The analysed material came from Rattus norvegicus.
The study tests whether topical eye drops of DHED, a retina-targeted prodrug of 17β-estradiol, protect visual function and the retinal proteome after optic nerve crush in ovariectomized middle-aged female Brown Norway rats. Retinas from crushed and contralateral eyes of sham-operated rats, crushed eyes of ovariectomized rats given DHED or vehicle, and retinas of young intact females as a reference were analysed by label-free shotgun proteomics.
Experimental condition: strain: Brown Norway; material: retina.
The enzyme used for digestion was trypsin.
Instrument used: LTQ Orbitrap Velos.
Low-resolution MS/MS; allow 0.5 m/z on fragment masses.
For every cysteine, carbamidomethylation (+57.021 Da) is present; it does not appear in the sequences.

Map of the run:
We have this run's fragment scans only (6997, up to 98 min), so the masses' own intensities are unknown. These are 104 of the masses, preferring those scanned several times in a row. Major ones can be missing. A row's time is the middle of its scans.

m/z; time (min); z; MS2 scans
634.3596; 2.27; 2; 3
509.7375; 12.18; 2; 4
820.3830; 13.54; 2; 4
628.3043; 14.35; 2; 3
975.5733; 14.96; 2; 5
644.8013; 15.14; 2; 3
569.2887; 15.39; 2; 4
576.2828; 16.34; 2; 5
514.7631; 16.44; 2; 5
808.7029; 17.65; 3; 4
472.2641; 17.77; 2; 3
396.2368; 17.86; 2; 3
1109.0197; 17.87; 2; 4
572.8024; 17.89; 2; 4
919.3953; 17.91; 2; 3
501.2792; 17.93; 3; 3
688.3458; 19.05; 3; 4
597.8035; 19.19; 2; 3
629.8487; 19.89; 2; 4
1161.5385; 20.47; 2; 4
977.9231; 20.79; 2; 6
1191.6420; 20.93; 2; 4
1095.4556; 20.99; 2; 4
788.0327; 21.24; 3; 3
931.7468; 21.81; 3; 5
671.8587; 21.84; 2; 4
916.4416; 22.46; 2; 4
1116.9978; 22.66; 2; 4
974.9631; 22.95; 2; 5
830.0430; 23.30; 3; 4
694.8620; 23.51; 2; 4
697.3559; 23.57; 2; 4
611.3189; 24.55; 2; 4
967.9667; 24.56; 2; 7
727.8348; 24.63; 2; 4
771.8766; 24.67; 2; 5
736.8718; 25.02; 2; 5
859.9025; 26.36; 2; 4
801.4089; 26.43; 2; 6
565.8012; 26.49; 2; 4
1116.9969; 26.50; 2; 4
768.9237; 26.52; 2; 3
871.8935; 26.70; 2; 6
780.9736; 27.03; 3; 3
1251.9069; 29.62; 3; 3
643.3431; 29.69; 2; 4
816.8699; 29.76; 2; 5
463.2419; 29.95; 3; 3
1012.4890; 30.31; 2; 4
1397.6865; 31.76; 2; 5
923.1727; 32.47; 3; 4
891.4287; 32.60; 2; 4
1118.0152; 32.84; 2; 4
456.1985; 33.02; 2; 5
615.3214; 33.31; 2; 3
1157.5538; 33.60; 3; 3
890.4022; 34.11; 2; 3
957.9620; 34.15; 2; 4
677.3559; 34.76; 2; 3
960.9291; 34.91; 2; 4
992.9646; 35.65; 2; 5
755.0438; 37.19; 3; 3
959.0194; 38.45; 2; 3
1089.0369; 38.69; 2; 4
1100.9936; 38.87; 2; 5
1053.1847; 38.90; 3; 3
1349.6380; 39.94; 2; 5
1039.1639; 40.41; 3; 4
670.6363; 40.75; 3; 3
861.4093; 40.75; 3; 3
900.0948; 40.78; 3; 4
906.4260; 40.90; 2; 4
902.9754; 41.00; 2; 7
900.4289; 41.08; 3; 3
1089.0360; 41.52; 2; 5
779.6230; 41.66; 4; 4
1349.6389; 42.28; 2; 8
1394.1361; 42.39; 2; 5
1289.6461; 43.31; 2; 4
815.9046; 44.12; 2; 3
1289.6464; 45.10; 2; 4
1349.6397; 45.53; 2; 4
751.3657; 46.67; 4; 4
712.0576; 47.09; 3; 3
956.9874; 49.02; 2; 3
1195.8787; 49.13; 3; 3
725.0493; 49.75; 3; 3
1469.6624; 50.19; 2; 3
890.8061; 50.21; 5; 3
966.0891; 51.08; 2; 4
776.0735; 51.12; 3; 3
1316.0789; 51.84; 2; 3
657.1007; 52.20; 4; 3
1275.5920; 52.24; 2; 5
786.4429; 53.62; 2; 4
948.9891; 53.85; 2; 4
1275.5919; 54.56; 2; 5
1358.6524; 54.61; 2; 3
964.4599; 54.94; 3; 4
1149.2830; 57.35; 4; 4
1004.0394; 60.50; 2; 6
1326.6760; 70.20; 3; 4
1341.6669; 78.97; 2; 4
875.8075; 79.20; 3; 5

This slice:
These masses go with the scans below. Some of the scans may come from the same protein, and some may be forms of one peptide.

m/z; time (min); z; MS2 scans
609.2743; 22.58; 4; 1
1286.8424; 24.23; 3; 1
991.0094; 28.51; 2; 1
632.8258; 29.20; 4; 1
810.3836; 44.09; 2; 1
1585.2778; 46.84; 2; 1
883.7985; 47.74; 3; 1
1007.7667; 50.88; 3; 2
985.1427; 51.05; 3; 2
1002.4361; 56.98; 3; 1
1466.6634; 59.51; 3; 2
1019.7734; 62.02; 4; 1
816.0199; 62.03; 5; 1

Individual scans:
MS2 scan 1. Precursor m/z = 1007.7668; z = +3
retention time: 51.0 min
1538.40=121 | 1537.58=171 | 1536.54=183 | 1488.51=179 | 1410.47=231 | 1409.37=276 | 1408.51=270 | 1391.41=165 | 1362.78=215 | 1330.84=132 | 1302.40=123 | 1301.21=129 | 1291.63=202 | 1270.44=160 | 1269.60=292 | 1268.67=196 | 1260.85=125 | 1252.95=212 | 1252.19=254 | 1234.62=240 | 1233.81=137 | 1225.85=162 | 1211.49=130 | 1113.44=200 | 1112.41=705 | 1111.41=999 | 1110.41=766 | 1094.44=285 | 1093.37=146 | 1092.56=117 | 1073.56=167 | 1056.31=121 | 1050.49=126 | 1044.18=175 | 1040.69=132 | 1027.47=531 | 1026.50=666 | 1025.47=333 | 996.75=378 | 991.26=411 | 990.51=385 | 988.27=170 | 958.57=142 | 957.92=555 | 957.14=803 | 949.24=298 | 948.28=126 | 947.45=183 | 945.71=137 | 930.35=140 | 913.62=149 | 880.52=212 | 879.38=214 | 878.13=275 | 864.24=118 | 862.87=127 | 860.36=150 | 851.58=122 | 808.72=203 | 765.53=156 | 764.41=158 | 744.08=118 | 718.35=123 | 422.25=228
Leading candidate: QWEICDDYPSLQAM[+15.9949]GWFNNEVGSMK
Confidence: fairly high
Peak identities: y4+ (422.25); y13++ (744.08); y7+ (764.41); y8-H2O+ (860.36); b7-NH3+ (930.35); b7+ (947.45); b7+ 13C (948.28); y9+ (1025.47); b8-NH3+ (1093.37); b8+ (1110.41); y10+ (1211.49); y11+ (1268.67); b21-H2O++ (1291.63)

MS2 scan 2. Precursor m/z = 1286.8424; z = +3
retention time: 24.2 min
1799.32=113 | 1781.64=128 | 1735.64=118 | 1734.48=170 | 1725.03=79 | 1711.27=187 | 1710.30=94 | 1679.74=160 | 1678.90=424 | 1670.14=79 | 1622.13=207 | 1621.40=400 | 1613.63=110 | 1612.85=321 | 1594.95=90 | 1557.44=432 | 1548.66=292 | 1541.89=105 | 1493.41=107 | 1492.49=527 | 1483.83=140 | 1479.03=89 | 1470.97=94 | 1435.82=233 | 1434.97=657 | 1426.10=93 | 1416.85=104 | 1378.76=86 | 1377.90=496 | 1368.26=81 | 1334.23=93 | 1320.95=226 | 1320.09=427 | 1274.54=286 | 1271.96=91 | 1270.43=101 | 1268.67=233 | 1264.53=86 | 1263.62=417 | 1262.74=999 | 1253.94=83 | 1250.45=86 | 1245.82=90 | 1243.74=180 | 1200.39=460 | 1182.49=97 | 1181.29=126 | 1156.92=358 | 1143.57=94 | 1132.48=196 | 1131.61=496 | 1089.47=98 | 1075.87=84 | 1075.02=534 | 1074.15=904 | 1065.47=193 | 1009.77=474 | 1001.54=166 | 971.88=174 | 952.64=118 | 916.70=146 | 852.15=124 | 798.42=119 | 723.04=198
Leading candidate: EEIQDEEDDDDYVDEGEEEEEEEEEGPRGEKR isolated at M+2
Confidence: high
Peak identities: y12++ (723.04); y14++ (852.15); y15++ (916.70); y17++ (1009.77); y18++ (1074.15); y19++ (1131.61); y20++ (1181.29); y30+++ or b10-H2O+ (1200.39); y21++ (1262.74); y22++ (1320.09); y23++ (1377.90); y24++ (1434.97); y25++ (1492.49); y26++ (1557.44); y27++ (1621.40); y28-H2O++ (1670.14); y28++ (1678.90)

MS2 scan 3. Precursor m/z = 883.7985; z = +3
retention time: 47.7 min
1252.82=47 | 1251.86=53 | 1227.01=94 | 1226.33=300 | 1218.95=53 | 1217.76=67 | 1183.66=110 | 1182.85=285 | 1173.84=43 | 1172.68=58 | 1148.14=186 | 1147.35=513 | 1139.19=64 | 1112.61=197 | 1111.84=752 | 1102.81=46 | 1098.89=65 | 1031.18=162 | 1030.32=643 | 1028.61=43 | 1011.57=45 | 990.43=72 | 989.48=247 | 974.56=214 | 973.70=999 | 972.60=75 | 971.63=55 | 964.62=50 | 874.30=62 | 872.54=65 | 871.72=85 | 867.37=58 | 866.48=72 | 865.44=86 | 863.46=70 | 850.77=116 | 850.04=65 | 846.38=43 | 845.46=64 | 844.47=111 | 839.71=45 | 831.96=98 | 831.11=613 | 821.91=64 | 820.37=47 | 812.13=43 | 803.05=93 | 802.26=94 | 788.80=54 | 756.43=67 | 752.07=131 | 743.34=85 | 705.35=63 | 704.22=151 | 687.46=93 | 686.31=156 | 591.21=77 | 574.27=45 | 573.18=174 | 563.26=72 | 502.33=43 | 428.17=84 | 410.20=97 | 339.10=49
Leading candidate: TPSAAYLWVGTGASDAEKTGALELLK
Confidence: high
Peak identities: b4-H2O+ (339.10); b5-H2O+ (410.20); b5+ (428.17); y4+ (502.33); b6-H2O+ (573.18); b6-H2O+ 13C (574.27); b6+ (591.21); y6+ (686.31); b7+ (704.22); b7+ 13C (705.35); y7+ (743.34); y15++ (752.07); y16++ (802.26); y17++ (831.11); y8+ (844.47); y8+ 13C (845.46); y9+ (972.60); y19++ (973.70); b9+ (989.48); b9+ 13C (990.43); y20++ (1030.32); y21++ (1111.84); b23++ (1139.19); b11+ or y22++ (1147.35); y11+ (1172.68); y11+ 13C (1173.84); y23++ (1182.85); y24++ (1226.33)

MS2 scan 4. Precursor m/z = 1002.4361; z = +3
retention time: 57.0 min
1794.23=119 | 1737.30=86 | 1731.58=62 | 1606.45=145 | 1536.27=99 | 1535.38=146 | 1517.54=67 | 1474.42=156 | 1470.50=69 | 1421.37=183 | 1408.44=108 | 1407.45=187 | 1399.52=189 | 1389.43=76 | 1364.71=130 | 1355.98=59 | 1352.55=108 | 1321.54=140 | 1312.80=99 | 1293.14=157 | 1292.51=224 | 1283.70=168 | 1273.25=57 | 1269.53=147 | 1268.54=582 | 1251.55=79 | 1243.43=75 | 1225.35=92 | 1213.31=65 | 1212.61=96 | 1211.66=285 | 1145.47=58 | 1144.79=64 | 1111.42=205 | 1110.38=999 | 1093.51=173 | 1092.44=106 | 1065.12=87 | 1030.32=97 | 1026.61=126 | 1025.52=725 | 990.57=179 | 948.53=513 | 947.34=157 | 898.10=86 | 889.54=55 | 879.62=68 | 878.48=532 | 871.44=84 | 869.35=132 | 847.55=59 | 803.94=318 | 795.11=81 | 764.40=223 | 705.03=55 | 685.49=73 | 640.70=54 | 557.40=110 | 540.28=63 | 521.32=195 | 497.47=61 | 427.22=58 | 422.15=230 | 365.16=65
Relative to scan 1, this peptide measures about 15.99 Da lighter. Recurring here: scan 1's b7+, b8+, y4+, y7+, y9+, y10+ and y11+.
Leading candidate: QWEICDDYPSLQAMGWFNNEVGSMK
Confidence: high
Peak identities: y3+ (365.16); y4+ (422.15); b3-NH3+ (427.22); y5+ (521.32); b4-NH3+ (540.28); b4+ (557.40); y7+ (764.40); b13++ (803.94); y15-H2O++ (847.55); b14++ (869.35); y8+ (878.48); y8+ 13C (879.62); b15++ (898.10); b7+ (947.34); y17++ (948.53); y9+ (1025.52); y9+ 13C (1026.61); y18++ (1030.32); b8-H2O+ (1092.44); b8+ (1110.38); b8+ 13C (1111.42); y20++ (1144.79); y10+ (1211.66); y10+ 13C (1212.61); y21++ (1225.35); b20++ (1243.43); y11-NH3+ (1251.55); y11+ (1268.54); y11+ 13C (1269.53); b21-H2O++ (1283.70); b21++ (1292.51); b22++ (1321.54); b23++ (1364.71); b11-H2O+ (1389.43); y12+ (1399.52); b11+ (1407.45); b11+ 13C (1408.44); y13+ (1470.50); b12-H2O+ (1517.54); b12+ (1535.38); b12+ 13C (1536.27); b13+ (1606.45)

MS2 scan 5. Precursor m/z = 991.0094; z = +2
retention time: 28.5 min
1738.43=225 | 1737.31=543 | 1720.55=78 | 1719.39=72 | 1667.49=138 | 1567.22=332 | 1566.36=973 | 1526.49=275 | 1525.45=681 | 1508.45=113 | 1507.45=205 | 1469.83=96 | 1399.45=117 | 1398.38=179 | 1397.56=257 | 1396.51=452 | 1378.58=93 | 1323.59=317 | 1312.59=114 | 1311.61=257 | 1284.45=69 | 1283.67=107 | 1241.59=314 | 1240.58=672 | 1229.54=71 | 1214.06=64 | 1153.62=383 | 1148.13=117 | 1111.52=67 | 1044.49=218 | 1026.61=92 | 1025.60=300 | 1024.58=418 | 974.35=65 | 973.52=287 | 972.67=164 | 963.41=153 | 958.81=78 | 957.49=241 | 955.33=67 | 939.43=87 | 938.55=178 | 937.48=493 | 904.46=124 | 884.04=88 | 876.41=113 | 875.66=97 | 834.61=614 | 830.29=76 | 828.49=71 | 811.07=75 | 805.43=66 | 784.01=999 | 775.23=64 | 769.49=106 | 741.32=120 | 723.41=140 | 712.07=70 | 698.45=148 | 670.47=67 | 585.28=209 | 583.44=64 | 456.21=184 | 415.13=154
Leading candidate: TLVTPASASESPAALEPDPK
Confidence: high
Peak identities: b4+ (415.13); y4+ (456.21); b6+ (583.44); y5+ (585.28); b7+ (670.47); y6+ (698.45); b8-H2O+ (723.41); b8+ (741.32); y7+ (769.49); y16++ (784.01); b9+ (828.49); y17++ (834.61); y18++ (884.04); y9+ (937.48); y9+ 13C (938.55); b10+ (957.49); y10+ (1024.58); y10+ 13C (1025.60); b11+ (1044.49); y11+ (1153.62); y12+ (1240.58); y12+ 13C (1241.59); b14+ (1283.67); y13+ (1311.61); y13+ 13C (1312.59); y15+ (1469.83)

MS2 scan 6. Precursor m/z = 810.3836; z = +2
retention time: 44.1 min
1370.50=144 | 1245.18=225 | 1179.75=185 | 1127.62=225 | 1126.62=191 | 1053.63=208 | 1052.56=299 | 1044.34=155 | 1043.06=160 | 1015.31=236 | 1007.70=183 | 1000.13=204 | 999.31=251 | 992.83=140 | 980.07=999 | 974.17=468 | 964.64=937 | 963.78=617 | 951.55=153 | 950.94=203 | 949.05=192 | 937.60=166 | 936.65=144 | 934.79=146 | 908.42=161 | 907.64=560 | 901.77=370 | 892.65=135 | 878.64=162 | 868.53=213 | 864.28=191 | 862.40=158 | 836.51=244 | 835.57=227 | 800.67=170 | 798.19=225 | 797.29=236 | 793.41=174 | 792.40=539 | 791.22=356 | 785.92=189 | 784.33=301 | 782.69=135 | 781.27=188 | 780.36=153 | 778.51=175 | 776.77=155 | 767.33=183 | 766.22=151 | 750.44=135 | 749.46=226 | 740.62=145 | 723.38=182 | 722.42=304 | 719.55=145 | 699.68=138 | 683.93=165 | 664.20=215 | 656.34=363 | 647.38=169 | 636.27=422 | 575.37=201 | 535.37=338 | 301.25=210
Leading candidate: unassigned

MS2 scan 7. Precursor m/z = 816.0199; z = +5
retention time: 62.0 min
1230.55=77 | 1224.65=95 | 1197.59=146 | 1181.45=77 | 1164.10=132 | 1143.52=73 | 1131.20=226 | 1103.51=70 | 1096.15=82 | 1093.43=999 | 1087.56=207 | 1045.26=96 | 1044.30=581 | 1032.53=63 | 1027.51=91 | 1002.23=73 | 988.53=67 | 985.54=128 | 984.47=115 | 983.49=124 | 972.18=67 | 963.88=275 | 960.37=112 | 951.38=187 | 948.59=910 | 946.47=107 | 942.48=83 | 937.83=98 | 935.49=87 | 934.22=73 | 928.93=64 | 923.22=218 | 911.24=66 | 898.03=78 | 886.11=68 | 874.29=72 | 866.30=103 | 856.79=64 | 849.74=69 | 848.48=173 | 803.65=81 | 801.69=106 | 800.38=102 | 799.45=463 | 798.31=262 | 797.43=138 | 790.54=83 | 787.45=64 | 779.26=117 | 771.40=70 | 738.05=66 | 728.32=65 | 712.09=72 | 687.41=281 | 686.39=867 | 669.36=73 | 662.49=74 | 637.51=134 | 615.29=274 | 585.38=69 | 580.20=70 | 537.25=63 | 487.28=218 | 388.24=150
Leading candidate: WVTAKEEDLNSFSIEDLKDLSSHQLNEFLAQVLQK isolated at M+1
Confidence: fairly high
Peak identities: y3+ (388.24); y4+ (487.28); y5+ (615.29); b11++ (637.51); y6-NH3+ (669.36); y6+ (686.39); y6+ 13C (687.41); y7+ (799.45); y7+ 13C (800.38); b8-NH3+ (942.48); y8+ (946.47); y25+++ (963.88); y17++ (985.54); y20++ or y30+++ (1164.10)

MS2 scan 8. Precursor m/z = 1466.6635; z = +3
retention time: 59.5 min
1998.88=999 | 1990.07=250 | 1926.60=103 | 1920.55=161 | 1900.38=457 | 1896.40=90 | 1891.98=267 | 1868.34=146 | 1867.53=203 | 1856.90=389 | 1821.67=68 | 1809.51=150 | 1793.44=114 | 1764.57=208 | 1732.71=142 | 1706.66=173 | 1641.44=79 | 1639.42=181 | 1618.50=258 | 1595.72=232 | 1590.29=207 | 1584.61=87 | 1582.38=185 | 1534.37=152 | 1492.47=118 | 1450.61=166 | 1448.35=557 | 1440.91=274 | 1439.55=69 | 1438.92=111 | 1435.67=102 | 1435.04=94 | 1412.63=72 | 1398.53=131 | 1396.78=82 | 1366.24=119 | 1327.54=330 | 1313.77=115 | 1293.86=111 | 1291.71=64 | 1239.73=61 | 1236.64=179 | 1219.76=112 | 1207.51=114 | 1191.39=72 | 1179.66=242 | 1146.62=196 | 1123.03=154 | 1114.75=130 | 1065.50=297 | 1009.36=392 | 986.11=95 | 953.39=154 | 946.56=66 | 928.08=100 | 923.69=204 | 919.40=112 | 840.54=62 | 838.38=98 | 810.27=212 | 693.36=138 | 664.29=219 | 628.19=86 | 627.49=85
Leading candidate: ATEVPVSWDSFNNGDCFILDLGNNIYQWCGSGSNKFER isolated at M+1
Confidence: fairly high
Peak identities: y11++ (664.29); y5+ (693.36); y15++ (923.69); y17++ (1009.36); y18++ (1065.50); y19++ (1123.03); y20++ (1179.66); b22++ or b11+ (1219.76); y11+ (1327.54); y35+++ (1366.24); y13+ (1618.50); y29++ (1706.66); y30++ (1764.57); b32++ (1809.51); y31++ (1856.90); y32-H2O++ (1891.98); y34-H2O++ (1990.07); y34++ (1998.88)

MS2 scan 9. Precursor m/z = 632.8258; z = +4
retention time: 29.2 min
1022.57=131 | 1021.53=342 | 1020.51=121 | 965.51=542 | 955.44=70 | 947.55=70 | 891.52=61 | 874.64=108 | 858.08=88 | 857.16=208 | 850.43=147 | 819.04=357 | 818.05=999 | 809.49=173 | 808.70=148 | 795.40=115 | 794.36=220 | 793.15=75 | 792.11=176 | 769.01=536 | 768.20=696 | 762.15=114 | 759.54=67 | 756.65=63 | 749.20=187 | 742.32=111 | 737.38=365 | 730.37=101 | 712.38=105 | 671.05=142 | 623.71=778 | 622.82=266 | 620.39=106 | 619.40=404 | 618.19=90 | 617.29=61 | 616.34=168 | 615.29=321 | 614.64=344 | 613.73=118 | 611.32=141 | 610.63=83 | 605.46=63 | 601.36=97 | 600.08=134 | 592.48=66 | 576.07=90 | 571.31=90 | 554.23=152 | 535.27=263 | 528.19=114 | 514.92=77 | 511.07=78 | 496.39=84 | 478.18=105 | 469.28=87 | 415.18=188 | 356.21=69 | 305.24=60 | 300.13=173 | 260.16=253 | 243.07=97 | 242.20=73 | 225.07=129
Leading candidate: no peptide assigned

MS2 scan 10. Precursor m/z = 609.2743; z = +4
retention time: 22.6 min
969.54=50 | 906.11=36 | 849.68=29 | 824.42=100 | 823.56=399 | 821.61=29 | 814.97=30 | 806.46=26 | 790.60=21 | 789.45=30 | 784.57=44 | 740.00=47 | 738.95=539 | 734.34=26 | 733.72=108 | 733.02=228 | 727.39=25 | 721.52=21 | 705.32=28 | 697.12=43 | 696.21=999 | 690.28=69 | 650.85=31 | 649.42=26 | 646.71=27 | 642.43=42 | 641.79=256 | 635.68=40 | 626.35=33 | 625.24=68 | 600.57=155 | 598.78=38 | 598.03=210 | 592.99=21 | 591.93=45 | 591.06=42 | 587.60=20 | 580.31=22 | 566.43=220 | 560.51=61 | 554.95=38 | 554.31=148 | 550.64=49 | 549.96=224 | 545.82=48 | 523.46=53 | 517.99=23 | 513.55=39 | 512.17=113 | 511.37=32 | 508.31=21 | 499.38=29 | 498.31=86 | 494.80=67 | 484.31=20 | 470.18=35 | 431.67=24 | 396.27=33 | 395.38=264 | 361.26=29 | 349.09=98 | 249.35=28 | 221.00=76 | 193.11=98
Leading candidate: GYQYILECDHHGGDYKHWR
Confidence: high
Peak identities: a2+ (193.11); b2+ (221.00); b3+ (349.09); y2+ (361.26); y5++ (395.38); y3+ (498.31); y3+ 13C (499.38); b4+ (512.17); y13+++ (566.43); b5+ (625.24); y15+++ (641.79); y10++ (646.71); y16+++ (696.21); y17+++ (738.95); y5+ (789.45); b14++ (823.56)

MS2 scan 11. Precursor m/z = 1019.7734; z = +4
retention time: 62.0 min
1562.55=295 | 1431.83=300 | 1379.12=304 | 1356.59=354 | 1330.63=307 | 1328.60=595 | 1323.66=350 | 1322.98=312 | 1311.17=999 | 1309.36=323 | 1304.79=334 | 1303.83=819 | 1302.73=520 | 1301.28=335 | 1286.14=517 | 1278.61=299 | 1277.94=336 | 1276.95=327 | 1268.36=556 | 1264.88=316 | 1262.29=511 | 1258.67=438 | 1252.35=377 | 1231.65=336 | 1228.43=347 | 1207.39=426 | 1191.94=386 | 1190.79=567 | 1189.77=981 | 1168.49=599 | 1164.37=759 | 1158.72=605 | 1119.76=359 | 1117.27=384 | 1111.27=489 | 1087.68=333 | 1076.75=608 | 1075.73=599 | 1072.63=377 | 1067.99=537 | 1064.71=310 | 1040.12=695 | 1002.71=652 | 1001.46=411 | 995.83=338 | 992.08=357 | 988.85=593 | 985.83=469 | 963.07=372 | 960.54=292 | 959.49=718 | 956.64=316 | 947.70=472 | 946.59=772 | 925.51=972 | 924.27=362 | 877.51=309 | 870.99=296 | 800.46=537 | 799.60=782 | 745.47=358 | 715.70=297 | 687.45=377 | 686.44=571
Leading candidate: WVTAKEEDLNSFSIEDLKDLSSHQLNEFLAQVLQK isolated at M+1
Confidence: fairly high
Peak identities: y6+ (686.44); b6+ or y12++ (715.70); y7+ (799.60); y8+ (946.59); y8+ 13C (947.70); b8+ (959.49); b8+ 13C (960.54); y17++ (985.83); b9+ (1072.63); y9+ (1075.73); b19++ (1111.27); y10+ (1189.77); y10+ 13C (1190.79); y21++ (1228.43); y11+ (1302.73); y23++ (1328.60)

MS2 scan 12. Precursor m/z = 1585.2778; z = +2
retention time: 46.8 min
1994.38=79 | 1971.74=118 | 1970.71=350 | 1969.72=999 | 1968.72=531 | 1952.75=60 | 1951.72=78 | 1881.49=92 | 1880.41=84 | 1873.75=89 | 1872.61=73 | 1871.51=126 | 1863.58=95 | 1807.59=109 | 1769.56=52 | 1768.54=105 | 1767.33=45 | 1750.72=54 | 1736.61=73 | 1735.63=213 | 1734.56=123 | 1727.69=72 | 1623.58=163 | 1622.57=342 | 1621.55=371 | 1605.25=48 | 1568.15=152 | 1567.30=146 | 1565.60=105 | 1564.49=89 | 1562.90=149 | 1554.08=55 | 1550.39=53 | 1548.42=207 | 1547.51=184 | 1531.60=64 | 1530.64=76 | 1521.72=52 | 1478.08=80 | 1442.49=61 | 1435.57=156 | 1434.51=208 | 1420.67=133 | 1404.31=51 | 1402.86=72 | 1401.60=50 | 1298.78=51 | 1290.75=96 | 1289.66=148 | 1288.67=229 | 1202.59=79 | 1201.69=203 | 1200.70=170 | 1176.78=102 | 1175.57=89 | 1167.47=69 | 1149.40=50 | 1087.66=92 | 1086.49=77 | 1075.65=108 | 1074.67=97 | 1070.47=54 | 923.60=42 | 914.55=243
Leading candidate: SKNYEFMWNPHLGYILTCPSNLGTGLR isolated at M+1
Confidence: low
Alternative assignments: SKNYEFMWN[+0.9840]PHLGYILTCPSNLGTGLR [very low]; SKN[+0.9840]YEFMWNPHLGYILTCPSNLGTGLR [very low]
Peak identities (best match): y9+ (914.55); b8+ (1086.49); y11+ (1175.57); y21++ (1200.70); y12+ (1288.67); y12+ 13C (1289.66); y13+ (1401.60); b11+ (1434.51); b11+ 13C (1435.57); b12-NH3+ (1530.64); b12-NH3+ 13C (1531.60); b12+ (1547.51); b12+ 13C (1548.42); y14+ (1564.49); y14+ 13C (1565.60); y15+ (1621.55); y15+ 13C (1622.57); y16+ (1734.56); b14-NH3+ (1750.72); b15-NH3+ (1863.58); y18-NH3+ (1951.72); y18-NH3+ 13C (1952.75); y18+ (1968.72)

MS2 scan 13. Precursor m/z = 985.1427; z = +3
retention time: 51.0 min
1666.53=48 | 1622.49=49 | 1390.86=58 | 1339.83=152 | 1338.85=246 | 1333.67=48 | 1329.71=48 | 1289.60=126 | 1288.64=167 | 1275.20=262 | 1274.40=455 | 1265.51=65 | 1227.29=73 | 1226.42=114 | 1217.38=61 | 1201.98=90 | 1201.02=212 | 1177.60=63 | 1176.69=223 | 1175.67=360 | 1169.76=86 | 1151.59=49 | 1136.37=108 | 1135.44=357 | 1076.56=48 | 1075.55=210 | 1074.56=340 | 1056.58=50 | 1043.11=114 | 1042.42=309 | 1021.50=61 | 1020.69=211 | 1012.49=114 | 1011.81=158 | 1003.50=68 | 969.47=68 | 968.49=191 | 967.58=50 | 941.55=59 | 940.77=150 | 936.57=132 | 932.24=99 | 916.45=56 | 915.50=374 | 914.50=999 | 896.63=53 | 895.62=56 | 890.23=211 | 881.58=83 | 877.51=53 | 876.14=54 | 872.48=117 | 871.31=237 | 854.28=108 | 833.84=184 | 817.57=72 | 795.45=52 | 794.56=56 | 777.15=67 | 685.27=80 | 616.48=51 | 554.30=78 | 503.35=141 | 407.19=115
Leading candidate: NYEFMWNPHLGYILTCPSNLGTGLR
Confidence: high
Peak identities: b3+ (407.19); y5+ (503.35); b4+ (554.30); y6+ (616.48); b5+ (685.27); y8+ (817.57); b13++ (833.84); b6-NH3+ (854.28); b6+ (871.31); b6+ 13C (872.48); b14++ (890.23); y9+ (914.50); y9+ 13C (915.50); y17++ (936.57); b15++ (940.77); b16++ (1020.69); y19++ (1042.42); y10-H2O+ (1056.58); y10+ (1074.56); y10+ 13C (1075.55); y20++ (1135.44); b19++ (1169.76); y11+ (1175.67); y11+ 13C (1176.69); y21++ (1201.02); b20++ (1226.42); y22++ (1274.40); y12+ (1288.64); y12+ 13C (1289.60); y23-H2O++ (1329.71); b23++ (1333.67); y23++ (1338.85)

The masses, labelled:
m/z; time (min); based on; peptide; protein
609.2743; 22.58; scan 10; GYQYILECDHHGGDYKHWR; Cryba1
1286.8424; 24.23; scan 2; EEIQDEEDDDDYVDEGEEEEEEEEEGPRGEKR isolated at M+2; Anp32e
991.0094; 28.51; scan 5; TLVTPASASESPAALEPDPK; Reep6
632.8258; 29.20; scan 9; no label; -
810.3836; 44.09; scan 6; no label; -
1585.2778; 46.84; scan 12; SKNYEFMWNPHLGYILTCPSNLGTGLR isolated at M+1 (uncertain); Ckb
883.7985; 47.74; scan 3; TPSAAYLWVGTGASDAEKTGALELLK; Gsn
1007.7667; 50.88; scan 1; QWEICDDYPSLQAM[+15.9949]GWFNNEVGSMK; Cryba1
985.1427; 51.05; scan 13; NYEFMWNPHLGYILTCPSNLGTGLR; Ckb
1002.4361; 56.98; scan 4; QWEICDDYPSLQAMGWFNNEVGSMK; Cryba1
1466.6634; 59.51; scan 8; ATEVPVSWDSFNNGDCFILDLGNNIYQWCGSGSNKFER isolated at M+1; Gsn
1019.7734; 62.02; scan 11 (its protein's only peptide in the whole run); WVTAKEEDLNSFSIEDLKDLSSHQLNEFLAQVLQK isolated at M+1; Lta4h (rests on one peptide)
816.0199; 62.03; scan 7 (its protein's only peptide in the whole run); WVTAKEEDLNSFSIEDLKDLSSHQLNEFLAQVLQK isolated at M+1; Lta4h (rests on one peptide)

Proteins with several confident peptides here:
- Scans 1, 4 and 10: 2 peptides of Beta-crystallin A3 (Cryba1, P14881). These scans cover residues 138-162 and 178-196 of its 215 residues.
- Scans 3 and 8: 2 peptides of Gelsolin (Gsn, Q68FP1). These scans cover residues 198-235 and 596-621 of its 780 residues.
- Scans 12 and 13: 2 peptides of Creatine kinase B-type (Ckb, P07335). These scans cover residues 266-292 of its 381 residues.